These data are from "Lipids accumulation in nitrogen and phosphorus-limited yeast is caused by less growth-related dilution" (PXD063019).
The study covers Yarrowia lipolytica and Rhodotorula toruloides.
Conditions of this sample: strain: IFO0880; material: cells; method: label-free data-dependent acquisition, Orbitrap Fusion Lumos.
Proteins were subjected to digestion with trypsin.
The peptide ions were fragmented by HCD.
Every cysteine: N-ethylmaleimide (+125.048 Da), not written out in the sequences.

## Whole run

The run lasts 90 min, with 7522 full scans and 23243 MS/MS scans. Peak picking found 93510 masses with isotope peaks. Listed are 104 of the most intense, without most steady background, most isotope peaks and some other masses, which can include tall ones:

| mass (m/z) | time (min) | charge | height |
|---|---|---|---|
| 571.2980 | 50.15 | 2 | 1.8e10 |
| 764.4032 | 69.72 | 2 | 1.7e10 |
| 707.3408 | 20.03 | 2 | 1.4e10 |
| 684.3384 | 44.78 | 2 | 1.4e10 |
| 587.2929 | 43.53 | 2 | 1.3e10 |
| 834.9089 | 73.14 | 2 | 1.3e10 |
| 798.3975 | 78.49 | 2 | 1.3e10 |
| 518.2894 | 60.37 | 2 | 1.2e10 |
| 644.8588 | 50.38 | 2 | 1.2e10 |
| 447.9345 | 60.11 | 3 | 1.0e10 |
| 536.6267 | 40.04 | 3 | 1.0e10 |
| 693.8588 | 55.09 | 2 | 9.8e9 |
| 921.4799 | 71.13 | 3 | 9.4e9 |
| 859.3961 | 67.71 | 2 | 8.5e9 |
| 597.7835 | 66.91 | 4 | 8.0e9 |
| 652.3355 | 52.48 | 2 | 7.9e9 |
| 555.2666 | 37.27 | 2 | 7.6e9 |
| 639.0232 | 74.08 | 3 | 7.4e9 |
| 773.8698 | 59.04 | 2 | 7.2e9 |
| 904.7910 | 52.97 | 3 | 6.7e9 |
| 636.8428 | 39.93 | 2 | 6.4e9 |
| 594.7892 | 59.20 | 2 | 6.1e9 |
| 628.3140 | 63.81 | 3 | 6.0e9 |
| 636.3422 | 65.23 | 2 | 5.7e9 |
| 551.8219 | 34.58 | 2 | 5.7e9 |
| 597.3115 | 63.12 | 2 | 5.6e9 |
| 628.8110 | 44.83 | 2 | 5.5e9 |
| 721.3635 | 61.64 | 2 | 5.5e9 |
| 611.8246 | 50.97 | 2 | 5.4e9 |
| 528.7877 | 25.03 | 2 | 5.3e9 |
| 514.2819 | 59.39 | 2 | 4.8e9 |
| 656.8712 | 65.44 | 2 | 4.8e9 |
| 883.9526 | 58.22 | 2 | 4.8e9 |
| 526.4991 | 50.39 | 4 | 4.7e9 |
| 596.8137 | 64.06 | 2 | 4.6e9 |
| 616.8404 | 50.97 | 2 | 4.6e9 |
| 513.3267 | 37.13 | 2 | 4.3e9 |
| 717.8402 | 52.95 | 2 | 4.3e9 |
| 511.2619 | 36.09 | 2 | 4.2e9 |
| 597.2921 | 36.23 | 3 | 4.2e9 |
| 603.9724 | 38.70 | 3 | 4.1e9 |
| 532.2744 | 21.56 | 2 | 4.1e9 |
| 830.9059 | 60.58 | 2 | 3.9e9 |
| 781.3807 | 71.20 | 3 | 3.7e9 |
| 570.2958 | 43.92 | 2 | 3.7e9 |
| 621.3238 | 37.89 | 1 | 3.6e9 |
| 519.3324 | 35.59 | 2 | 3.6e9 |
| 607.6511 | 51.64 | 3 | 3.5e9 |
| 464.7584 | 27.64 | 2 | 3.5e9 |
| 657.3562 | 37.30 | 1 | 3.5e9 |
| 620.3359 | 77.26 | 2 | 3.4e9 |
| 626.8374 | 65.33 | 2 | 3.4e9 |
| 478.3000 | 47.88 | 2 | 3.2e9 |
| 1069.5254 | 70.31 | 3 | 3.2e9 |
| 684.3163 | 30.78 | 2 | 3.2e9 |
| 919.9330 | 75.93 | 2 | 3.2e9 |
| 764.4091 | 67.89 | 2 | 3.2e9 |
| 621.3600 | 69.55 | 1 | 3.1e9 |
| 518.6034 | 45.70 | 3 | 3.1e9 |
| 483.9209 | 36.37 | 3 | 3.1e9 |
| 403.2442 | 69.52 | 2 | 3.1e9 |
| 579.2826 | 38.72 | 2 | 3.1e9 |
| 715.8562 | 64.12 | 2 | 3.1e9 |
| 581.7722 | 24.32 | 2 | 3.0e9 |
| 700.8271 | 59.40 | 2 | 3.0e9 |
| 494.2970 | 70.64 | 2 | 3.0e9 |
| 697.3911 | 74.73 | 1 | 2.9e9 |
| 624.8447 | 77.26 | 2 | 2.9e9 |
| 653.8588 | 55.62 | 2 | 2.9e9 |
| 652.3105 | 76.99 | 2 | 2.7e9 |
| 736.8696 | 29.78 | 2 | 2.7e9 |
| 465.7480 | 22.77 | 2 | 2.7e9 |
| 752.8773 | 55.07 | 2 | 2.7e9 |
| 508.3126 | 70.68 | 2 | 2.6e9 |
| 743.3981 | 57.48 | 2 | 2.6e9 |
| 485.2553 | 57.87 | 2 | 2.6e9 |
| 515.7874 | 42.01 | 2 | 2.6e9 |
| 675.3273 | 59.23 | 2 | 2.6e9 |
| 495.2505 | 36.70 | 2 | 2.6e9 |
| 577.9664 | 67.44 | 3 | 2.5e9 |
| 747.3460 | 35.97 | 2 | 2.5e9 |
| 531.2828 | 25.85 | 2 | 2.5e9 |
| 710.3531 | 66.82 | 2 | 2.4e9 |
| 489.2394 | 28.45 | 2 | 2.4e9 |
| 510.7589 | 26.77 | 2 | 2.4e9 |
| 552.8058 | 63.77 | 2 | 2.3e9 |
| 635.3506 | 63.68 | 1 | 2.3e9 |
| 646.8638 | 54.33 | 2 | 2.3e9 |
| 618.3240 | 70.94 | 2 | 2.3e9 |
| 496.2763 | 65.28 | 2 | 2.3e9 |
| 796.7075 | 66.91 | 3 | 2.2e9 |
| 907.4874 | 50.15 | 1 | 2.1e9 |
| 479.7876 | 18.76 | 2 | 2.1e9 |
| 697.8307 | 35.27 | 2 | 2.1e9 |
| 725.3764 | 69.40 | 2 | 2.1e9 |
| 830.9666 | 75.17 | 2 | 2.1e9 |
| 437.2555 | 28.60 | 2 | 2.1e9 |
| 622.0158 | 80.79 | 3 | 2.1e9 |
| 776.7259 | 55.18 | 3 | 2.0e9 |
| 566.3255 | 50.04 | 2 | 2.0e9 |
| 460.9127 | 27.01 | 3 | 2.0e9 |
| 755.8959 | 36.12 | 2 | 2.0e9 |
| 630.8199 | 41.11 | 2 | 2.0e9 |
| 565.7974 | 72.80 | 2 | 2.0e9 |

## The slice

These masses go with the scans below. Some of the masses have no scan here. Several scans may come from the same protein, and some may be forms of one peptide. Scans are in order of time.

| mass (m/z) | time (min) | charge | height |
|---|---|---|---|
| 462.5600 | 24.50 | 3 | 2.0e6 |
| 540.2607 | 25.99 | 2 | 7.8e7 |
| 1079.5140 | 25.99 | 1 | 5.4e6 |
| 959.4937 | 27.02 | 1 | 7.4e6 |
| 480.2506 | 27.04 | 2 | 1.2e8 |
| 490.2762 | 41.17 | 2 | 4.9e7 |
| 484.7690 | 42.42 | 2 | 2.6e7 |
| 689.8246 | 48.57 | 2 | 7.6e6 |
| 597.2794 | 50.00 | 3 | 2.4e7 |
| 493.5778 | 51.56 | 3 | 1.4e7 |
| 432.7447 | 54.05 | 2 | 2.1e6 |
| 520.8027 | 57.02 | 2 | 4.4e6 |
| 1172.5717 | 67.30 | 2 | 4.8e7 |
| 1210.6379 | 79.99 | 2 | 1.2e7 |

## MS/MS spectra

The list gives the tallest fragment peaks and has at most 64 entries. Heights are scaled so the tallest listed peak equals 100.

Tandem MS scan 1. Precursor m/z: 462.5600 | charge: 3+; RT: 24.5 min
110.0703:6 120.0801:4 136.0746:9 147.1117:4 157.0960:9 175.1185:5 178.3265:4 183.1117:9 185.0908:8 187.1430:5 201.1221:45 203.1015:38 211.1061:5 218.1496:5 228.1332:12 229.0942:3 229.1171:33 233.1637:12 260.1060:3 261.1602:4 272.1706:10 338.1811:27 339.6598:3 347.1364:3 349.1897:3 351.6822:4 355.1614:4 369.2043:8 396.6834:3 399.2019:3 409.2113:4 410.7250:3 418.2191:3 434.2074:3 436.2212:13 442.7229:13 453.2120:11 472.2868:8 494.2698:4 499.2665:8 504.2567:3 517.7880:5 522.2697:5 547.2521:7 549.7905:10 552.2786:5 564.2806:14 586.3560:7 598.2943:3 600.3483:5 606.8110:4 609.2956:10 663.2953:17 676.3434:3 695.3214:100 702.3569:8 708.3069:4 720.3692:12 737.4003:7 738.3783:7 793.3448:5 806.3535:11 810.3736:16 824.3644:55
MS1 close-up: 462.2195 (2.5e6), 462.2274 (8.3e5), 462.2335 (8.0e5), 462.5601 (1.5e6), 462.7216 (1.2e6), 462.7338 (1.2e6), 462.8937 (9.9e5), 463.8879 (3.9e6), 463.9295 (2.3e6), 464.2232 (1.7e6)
Peaks accounted for: y1 +R 175.1185, y2 +P 272.1706, y4 +TV 472.2868, y5 +Q 600.3483, y6 +H 737.4003, y6^2 369.2043, y7^2 +M[Oxidation] 442.7229, y8^2 +L 499.2665, y9^2 +T 549.7905, y10^2 +N 606.8110, y4-17^2 228.1332, y6-17 720.3692, y7-64^2 410.7250, y7-17^2 434.2074, y9-64^2 517.7880, y10-17^2 598.2943, immonium H 110.0703
Proposed peptide: DGNTLM[Oxidation]HQTVPR via the M+1 peak
Certainty: firm
From: Alpha/Beta hydrolase fold (FGENESH: predicted gene_2.50, A0A0K3C948)

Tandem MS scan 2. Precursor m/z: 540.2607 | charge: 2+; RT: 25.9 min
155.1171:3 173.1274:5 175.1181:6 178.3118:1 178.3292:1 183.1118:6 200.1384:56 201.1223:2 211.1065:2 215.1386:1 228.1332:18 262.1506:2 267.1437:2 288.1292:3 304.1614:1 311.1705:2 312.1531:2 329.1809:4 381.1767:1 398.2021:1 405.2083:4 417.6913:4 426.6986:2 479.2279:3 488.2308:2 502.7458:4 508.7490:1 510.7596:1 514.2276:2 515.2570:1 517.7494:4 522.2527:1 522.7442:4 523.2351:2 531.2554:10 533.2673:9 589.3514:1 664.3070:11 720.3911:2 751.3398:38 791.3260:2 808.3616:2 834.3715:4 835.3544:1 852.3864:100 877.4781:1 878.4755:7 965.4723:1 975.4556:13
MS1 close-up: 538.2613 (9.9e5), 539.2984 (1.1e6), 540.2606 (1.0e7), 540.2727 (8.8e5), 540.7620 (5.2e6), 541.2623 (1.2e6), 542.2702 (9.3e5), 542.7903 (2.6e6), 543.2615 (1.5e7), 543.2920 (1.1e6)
Peaks accounted for: y1 +R 175.1181, y2 +E 304.1614, y3 +T 405.2083, y4 +Q 533.2673, y5 +M 664.3070, y6 +S 751.3398, y7 +T 852.3864, y7^2 426.6986, y8 +L 965.4723, b2 +NL 228.1332, b3 +T 329.1809, y4-18 515.2570, y7-18 834.3715, y7-17 835.3544, y7-18^2 417.6913, b2-17 211.1065, b3-18 311.1705, b3-17 312.1531, b4-18 398.2021, a2 200.1384, p-18^2 531.2554, internal LT 215.1386
Proposed peptide: NLTSMQTER
Certainty: firm
From: Delta(14)-sterol reductase ERG24 (FGENESH: predicted gene_1.267, A0A0K3CB80)

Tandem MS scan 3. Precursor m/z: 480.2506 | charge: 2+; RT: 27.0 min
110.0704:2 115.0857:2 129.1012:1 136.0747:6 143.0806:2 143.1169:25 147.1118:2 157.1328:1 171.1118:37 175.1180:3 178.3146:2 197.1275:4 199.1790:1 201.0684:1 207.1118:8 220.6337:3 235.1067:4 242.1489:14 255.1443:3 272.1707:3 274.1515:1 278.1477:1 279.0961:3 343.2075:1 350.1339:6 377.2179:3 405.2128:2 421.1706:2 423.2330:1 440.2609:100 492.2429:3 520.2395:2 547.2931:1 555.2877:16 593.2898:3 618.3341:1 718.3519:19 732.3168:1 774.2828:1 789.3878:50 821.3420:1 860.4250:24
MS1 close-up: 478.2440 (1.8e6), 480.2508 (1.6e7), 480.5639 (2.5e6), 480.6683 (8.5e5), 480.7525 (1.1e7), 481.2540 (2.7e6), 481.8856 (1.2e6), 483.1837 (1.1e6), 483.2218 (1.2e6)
Peaks accounted for: y1 +R 175.1180, y2 +P 272.1707, y3 +A 343.2075, y4 +P 440.2609, y4^2 220.6337, y5 +D 555.2877, y5^2 278.1477, y6 +Y 718.3519, y7 +A 789.3878, y8 +A 860.4250, b2 +VA 171.1118, b3 +A 242.1489, b4 +Y 405.2128, b5 +D 520.2395, y2-17 255.1443, y4-17 423.2330, a2 143.1169, a4 377.2179, a5 492.2429, internal AA-28 115.0857, internal AA 143.0806, internal AY-28 207.1118, internal AY 235.1067, internal YD 279.0961, internal AYD 350.1339, internal AAYD 421.1706, immonium Y 136.0747
Proposed peptide: VAAYDPAPR
Certainty: firm
From: Delta(14)-sterol reductase ERG24 (FGENESH: predicted gene_1.267, A0A0K3CB80)

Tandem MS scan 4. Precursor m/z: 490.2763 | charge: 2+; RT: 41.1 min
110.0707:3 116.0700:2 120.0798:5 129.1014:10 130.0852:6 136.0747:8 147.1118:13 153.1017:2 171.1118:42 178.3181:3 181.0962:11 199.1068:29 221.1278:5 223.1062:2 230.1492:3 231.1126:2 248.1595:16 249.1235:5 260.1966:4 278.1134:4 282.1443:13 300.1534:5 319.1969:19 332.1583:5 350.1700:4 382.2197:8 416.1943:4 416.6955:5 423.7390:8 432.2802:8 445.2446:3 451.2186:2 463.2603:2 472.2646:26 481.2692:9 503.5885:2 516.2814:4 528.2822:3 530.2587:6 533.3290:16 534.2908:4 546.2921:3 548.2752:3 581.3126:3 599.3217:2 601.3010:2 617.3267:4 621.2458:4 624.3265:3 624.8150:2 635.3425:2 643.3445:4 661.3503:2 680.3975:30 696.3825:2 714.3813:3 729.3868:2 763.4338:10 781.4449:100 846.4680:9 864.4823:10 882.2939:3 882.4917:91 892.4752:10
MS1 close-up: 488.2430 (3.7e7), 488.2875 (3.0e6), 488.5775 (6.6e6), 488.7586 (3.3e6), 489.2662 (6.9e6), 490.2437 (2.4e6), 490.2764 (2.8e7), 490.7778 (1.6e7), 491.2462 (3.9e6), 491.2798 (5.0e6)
Peaks accounted for: y1 +K 147.1118, y2 +T 248.1595, y3 +A 319.1969, y4 +I 432.2802, y5 +T 533.3290, y6 +F 680.3975, y7 +T 781.4449, y8 +T 882.4917, b2 +PT 199.1068, b3 +T 300.1534, b5 +FT 548.2752, b6 +I 661.3503, y1-18 129.1014, y1-17 130.0852, y2-18 230.1492, y7-18 763.4338, y7-18^2 382.2197, y8-18 864.4823, b2-18 181.0962, b3-18 282.1443, b5-18 530.2587, b6-18 643.3445, b7-18 714.3813, a2 171.1118, p-18^2 481.2692, internal TF-28 221.1278, internal TF-18 231.1126, internal TF 249.1235, internal TTF-18 332.1583, internal TTF 350.1700, internal TTFT 451.2186, immonium F 120.0798
Proposed peptide: PTTFTIATK
Certainty: firm
From: Alpha/Beta hydrolase fold (FGENESH: predicted gene_2.50, A0A0K3C948)

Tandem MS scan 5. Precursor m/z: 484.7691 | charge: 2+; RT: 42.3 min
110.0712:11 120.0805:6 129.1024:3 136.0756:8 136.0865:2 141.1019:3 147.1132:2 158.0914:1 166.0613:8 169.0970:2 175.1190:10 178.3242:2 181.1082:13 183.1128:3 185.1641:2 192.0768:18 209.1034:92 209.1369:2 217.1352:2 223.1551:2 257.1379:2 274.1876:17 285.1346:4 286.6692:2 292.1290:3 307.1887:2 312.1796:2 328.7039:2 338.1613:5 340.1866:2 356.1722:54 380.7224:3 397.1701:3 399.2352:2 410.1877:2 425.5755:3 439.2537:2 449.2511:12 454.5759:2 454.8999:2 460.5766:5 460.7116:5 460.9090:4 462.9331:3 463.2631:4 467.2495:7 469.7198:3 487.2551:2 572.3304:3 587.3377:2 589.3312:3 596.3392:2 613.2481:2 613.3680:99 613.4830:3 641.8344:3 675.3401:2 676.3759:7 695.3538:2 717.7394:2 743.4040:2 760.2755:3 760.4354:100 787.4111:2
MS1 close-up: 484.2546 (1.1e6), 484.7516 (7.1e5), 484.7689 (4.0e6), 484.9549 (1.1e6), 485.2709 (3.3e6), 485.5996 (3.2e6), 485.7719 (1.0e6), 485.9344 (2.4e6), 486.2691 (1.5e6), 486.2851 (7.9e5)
Peaks accounted for: y1 +R 175.1190, y2 +V 274.1876, y5 +PIE 613.3680, y5^2 307.1887, y6 +F 760.4354, y6^2 380.7224, y7^2 +H 449.2511, b2 +AH 209.1034, b3 +F 356.1722, b6 +PIE 695.3538, y1-17 158.0914, y5-17 596.3392, y6-17 743.4040, b3-18 338.1613, a2 181.1082, internal HF-28 257.1379, internal HF 285.1346, internal PIE 340.1866, internal PIEV 439.2537, internal FPIE 487.2551, immonium H 110.0712, immonium F 120.0805
Proposed peptide: AHFPIEVR
Certainty: firm
From: D-arabinono-1,4-lactone oxidase (AAT19DRAFT_10490, A0A2S9ZYW5)

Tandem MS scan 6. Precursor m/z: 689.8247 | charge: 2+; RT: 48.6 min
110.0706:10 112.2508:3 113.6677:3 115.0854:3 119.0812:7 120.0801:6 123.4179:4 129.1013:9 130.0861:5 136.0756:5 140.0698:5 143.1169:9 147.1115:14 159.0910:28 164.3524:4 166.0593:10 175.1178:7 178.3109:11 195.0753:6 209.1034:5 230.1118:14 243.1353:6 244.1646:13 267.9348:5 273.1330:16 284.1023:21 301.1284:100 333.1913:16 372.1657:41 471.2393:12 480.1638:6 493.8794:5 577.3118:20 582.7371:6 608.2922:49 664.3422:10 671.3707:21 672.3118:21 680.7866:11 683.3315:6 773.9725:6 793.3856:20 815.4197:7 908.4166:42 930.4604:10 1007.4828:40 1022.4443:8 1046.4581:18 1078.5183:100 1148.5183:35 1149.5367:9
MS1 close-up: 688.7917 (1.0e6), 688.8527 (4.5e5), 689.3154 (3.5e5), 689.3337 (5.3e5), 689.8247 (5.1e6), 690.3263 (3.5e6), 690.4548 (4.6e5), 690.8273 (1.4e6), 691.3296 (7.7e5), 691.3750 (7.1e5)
Peaks accounted for: y1 +K 147.1115, y2 +W 333.1913, y4 +PF 577.3118, y5 +S 664.3422, y6 +E 793.3856, y7 +D 908.4166, y8 +V 1007.4828, y9 +A 1078.5183, y10^2 +H 608.2922, b2 +YH 301.1284, b3 +A 372.1657, b9 1046.4581, y1-18 129.1013, y1-17 130.0861, a2 273.1330, internal HA 209.1034, immonium H 110.0706, immonium F 120.0801, immonium Y 136.0756, immonium W 159.0910
Proposed peptide: YHAVDESPFWK
Certainty: firm
From: Uncharacterized protein (FGENESH: predicted gene_3.584, A0A0K3CCI6)

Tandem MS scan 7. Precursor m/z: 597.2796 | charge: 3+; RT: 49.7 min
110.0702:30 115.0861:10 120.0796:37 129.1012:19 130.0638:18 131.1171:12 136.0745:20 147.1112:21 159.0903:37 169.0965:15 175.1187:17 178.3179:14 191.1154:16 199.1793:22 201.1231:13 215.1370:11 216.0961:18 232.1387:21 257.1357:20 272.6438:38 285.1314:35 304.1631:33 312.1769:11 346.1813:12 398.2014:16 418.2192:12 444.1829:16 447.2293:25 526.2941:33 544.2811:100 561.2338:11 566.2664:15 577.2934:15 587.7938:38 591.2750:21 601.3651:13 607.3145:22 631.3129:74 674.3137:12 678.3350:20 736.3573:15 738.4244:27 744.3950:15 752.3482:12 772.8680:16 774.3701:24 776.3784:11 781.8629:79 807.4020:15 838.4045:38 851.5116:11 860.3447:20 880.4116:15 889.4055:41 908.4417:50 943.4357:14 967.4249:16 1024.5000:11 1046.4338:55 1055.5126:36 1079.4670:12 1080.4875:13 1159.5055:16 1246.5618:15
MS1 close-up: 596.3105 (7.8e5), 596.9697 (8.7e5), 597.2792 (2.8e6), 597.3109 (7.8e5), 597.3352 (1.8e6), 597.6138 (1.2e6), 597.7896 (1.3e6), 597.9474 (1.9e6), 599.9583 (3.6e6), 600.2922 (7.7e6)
Peaks accounted for: y1 +R 175.1187, y2 +G 232.1387, y4 +GG 346.1813, y5 +T 447.2293, y6 +P 544.2811, y6^2 272.6438, y7 +S 631.3129, y8 +L 744.3950, b7 860.3447, b8 +W 1046.4338, b9 +L 1159.5055, p-18^3 591.2750, internal TGG 216.0961, internal RDDG 444.1829, immonium W 159.0903
Proposed peptide: WTERDDGWLSPTGGGR
Certainty: firm
From: D-arabinono-1,4-lactone oxidase (AAT19DRAFT_10490, A0A2S9ZYW5)

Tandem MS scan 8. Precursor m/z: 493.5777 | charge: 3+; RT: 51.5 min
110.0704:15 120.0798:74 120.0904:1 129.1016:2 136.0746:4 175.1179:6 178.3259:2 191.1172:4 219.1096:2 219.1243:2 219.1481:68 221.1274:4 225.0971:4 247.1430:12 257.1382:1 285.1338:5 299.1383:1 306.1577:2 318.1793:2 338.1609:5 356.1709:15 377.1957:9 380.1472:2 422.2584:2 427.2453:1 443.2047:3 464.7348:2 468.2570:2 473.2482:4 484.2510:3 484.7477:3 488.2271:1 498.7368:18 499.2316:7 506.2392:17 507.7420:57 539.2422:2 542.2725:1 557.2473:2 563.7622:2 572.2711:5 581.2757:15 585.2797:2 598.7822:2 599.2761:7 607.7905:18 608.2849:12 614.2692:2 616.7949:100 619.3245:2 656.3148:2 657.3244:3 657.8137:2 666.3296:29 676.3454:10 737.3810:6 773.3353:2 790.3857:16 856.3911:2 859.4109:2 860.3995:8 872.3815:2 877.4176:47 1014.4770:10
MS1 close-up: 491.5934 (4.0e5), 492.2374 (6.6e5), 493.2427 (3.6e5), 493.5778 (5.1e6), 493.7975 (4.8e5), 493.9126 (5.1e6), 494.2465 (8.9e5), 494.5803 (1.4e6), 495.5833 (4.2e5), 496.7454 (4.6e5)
Peaks accounted for: y1 +R 175.1179, y2 +M 306.1577, y3 +A 377.1957, y4 +E 506.2392, y5 +L 619.3245, y6 +G 676.3454, y7 +N 790.3857, y8 +S 877.4176, y9 +H 1014.4770, y9^2 507.7420, y10^2 +F 581.2757, y11^2 +A 616.7949, y12^2 +V 666.3296, b2 +FV 247.1430, b3 +A 318.1793, b8 860.3995, y4-18 488.2271, y8-18 859.4109, y9-18^2 498.7368, y9-17^2 499.2316, y10-18^2 572.2711, y11-18^2 607.7905, y11-17^2 608.2849, y12-18^2 657.3244, y12-17^2 657.8137, a2 219.1481, internal HS 225.0971, internal FH-28 257.1382, internal FH 285.1338, internal AFH 356.1709, internal AFHS 443.2047, immonium H 110.0704, immonium F 120.0798
Proposed peptide: FVAFHSNGLEAMR
Certainty: firm
From: Delta(14)-sterol reductase ERG24 (FGENESH: predicted gene_1.267, A0A0K3CB80)

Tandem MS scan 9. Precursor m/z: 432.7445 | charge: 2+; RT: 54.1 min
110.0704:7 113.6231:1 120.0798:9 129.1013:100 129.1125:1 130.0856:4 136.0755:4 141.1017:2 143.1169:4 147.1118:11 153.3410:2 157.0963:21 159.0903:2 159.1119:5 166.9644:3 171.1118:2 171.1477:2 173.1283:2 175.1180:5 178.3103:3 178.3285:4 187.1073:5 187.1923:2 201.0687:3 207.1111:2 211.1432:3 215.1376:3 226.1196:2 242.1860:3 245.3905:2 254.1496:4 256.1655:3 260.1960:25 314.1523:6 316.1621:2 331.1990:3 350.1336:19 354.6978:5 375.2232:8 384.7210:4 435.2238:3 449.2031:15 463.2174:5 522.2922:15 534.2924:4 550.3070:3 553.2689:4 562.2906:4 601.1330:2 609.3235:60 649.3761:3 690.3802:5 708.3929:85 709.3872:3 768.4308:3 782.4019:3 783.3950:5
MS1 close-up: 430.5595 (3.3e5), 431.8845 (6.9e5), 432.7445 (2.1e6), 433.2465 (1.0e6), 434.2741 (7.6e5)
Peaks accounted for: y1 +K 147.1118, y2 +I 260.1960, y3 +D 375.2232, y4 +F 522.2922, y5 +S 609.3235, y6 +V 708.3929, y6^2 354.6978, b2 +GV 157.0963, b3 +V 256.1655, y1-17 130.0856, y2-18 242.1860, y6-18 690.3802, a2 129.1013, internal VS-28 159.1119, internal VS 187.1073, internal SFD 350.1336, internal VSFD 449.2031, internal SFDI 463.2174, immonium F 120.0798
Proposed peptide: GVVSFDIK
Certainty: firm
From: Alpha/Beta hydrolase fold (FGENESH: predicted gene_2.50, A0A0K3C948)

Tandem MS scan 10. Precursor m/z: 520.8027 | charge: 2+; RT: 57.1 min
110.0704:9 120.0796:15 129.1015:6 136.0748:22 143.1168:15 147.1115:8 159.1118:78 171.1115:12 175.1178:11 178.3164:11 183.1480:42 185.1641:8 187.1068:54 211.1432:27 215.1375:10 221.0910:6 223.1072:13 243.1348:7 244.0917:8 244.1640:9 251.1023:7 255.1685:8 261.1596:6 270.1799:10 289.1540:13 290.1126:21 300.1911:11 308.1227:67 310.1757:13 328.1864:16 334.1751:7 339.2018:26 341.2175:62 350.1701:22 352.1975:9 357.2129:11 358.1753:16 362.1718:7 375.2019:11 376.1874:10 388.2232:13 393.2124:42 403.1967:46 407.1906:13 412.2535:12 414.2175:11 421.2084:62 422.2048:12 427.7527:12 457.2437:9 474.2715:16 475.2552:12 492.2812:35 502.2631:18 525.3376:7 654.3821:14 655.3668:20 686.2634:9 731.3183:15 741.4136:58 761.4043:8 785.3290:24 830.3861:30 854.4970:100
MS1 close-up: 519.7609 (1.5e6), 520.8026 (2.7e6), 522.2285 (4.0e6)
Peaks accounted for: y1 +K 147.1115, y2 +P 244.1640, y3 +P 341.2175, y4 +A 412.2535, y5 +L 525.3376, y6 +E 654.3821, y7 +S 741.4136, y8 +L 854.4970, y8^2 427.7527, b2 +SV 187.1068, b3 +L 300.1911, y1-18 129.1015, a2 159.1118
Proposed peptide: SVLSELAPPK
Certainty: firm
From: Uncharacterized protein (FGENESH: predicted gene_4.103, A0A0K3CH04)

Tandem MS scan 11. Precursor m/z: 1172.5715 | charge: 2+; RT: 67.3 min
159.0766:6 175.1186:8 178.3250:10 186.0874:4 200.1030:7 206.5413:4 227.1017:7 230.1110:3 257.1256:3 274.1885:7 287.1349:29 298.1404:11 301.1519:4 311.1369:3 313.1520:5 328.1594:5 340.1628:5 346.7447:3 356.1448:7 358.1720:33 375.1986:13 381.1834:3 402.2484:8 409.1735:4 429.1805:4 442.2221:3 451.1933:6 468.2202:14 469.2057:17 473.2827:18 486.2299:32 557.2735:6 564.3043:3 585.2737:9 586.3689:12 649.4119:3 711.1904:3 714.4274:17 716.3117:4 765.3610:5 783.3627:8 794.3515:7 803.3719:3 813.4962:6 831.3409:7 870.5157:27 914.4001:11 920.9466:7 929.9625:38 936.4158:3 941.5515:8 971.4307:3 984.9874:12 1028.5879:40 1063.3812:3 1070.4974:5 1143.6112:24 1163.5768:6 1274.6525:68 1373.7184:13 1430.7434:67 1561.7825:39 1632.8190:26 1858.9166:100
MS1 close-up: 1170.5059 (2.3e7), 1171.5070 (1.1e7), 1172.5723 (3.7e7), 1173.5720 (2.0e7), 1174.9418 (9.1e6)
Peaks accounted for: y1 +R 175.1186, y2 +V 274.1885, y3 +Q 402.2484, y4 +A 473.2827, y5 +I 586.3689, y6 +Q 714.4274, y7 +V 813.4962, y8 +G 870.5157, y9 +A 941.5515, y10 +S 1028.5879, y11 +D 1143.6112, y12 +M 1274.6525, y13 +V 1373.7184, y14 +G 1430.7434, y15 +M 1561.7825, y16 +A 1632.8190, y18 +PE 1858.9166, y18^2 929.9625, b2 +TG 159.0766, b3 +Q 287.1349, b4 +A 358.1720, b5 +Q 486.2299, b8 +PEA 783.3627, b9 +M 914.4001, b10 +G 971.4307, b11 +V 1070.4974, y19-18^2 984.9874, b4-18 340.1628, b5-18 468.2202, b5-17 469.2057, p-18^2 1163.5768, internal GQ 186.0874, internal QA 200.1030, internal PE 227.1017, internal GQA 257.1256, internal PEA 298.1404, internal QAQ 328.1594, internal PEAM 429.1805, internal PEAMGV 585.2737
Proposed peptide: TGQAQPEAMGVMDSAGVQIAQVR
Certainty: firm
From: Proteophosphoglycan ppg4 (FGENESH: predicted gene_9.28, A0A0K3CNS6)

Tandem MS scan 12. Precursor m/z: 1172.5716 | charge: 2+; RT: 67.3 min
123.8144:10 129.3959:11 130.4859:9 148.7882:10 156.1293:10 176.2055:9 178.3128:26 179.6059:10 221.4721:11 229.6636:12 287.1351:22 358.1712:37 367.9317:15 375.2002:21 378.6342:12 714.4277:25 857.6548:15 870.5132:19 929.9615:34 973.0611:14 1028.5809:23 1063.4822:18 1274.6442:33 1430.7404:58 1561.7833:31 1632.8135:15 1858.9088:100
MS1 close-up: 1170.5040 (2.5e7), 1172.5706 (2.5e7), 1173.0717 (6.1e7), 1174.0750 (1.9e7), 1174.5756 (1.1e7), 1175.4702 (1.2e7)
The same precursor as scan 11 and at about the same time. Recurring here: scan 11's y8, y10, y12, y14, y15, y16, y18 and y18^2.
Peaks accounted for: y6 714.4277, y8 +GV 870.5132, y10 +SA 1028.5809, y12 +MD 1274.6442, y14 +GV 1430.7404, y15 +M 1561.7833, y16 +A 1632.8135, y18 +PE 1858.9088, y18^2 929.9615, b3 +TGQ 287.1351, b4 +A 358.1712
Proposed peptide: TGQAQPEAMGVMDSAGVQIAQVR
Certainty: good
From: Proteophosphoglycan ppg4 (FGENESH: predicted gene_9.28, A0A0K3CNS6)

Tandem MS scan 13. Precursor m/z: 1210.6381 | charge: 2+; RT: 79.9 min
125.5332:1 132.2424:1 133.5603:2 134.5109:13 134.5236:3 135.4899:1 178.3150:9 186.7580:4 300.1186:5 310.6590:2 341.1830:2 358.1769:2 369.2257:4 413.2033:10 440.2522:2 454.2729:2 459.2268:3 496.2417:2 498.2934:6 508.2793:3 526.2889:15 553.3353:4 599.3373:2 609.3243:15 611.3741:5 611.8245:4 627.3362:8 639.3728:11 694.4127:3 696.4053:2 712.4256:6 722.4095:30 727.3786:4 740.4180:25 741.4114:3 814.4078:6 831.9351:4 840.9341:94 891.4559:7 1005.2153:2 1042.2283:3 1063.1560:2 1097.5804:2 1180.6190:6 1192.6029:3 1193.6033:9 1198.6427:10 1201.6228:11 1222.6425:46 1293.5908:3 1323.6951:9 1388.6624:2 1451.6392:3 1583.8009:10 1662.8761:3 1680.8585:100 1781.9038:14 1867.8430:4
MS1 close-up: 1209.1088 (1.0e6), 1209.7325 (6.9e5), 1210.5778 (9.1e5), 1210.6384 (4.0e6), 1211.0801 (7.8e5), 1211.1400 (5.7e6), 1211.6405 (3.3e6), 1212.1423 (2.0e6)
Peaks accounted for: y3 +PPR 369.2257, y7 727.3786, y8 +S 814.4078, y12 1222.6425, y12^2 611.8245, y13 +T 1323.6951, y15 +PY 1583.8009, y16 +P 1680.8585, y16^2 840.9341, y17 +T 1781.9038, y17^2 891.4559, b4 413.2033, b5 +L 526.2889, b6 +L 639.3728, b7 +T 740.4180, b10 +PPY 1097.5804, b11 +T 1198.6427, y16-18^2 831.9351, b5-18 508.2793, b7-18 722.4095, b11-18 1180.6190, a5 498.2934, a6 611.3741, a7 712.4256, p-18^2 1201.6228, internal PSD 300.1186, internal PPY 358.1769, internal TPPY 459.2268, internal PSDLLT 627.3362
Proposed peptide: LPSDLLTPPYTPPTLSPSSSPPR
Certainty: good
From: D-arabinono-1,4-lactone oxidase (AAT19DRAFT_10490, A0A2S9ZYW5)

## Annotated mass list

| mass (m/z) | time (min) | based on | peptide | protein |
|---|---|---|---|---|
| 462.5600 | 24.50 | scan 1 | DGNTLM[Oxidation]HQTVPR via the M+1 peak | Alpha/Beta hydrolase fold (A0A0K3C948) |
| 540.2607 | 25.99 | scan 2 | NLTSMQTER | Delta(14)-sterol reductase ERG24 (A0A0K3CB80) |
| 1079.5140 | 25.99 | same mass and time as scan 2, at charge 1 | NLTSMQTER | Delta(14)-sterol reductase ERG24 (A0A0K3CB80) |
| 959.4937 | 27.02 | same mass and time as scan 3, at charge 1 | VAAYDPAPR | Delta(14)-sterol reductase ERG24 (A0A0K3CB80) |
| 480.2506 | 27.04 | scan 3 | VAAYDPAPR | Delta(14)-sterol reductase ERG24 (A0A0K3CB80) |
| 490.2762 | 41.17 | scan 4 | PTTFTIATK | Alpha/Beta hydrolase fold (A0A0K3C948) |
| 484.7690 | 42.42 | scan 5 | AHFPIEVR | D-arabinono-1,4-lactone oxidase (A0A2S9ZYW5) |
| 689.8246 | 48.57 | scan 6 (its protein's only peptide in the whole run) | YHAVDESPFWK | Uncharacterized protein (A0A0K3CCI6) (rests on one peptide) |
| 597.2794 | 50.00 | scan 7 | WTERDDGWLSPTGGGR | D-arabinono-1,4-lactone oxidase (A0A2S9ZYW5) |
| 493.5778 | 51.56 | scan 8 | FVAFHSNGLEAMR | Delta(14)-sterol reductase ERG24 (A0A0K3CB80) |
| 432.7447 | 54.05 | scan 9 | GVVSFDIK | Alpha/Beta hydrolase fold (A0A0K3C948) |
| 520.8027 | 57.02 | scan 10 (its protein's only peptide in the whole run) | SVLSELAPPK | Uncharacterized protein (A0A0K3CH04) (rests on one peptide) |
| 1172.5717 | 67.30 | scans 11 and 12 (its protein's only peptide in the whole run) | TGQAQPEAMGVMDSAGVQIAQVR | Proteophosphoglycan ppg4 (A0A0K3CNS6) (rests on one peptide) |
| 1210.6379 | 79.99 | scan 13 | LPSDLLTPPYTPPTLSPSSSPPR | D-arabinono-1,4-lactone oxidase (A0A2S9ZYW5) |

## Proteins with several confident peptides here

- Scans 1, 4 and 9: 3 peptides of Alpha/Beta hydrolase fold (FGENESH: predicted gene_2.50, A0A0K3C948). These scans cover residues 2-10, 408-415 and 452-463 of its 597 residues.
- Scans 2, 3 and 8: 3 peptides of Delta(14)-sterol reductase ERG24 (FGENESH: predicted gene_1.267, A0A0K3CB80). These scans cover residues 10-18, 61-73 and 370-378 of its 463 residues.
- Scans 5, 7 and 13: 3 peptides of D-arabinono-1,4-lactone oxidase (AAT19DRAFT_10490, A0A2S9ZYW5). These scans cover residues 414-436 and 528-551 of its 658 residues.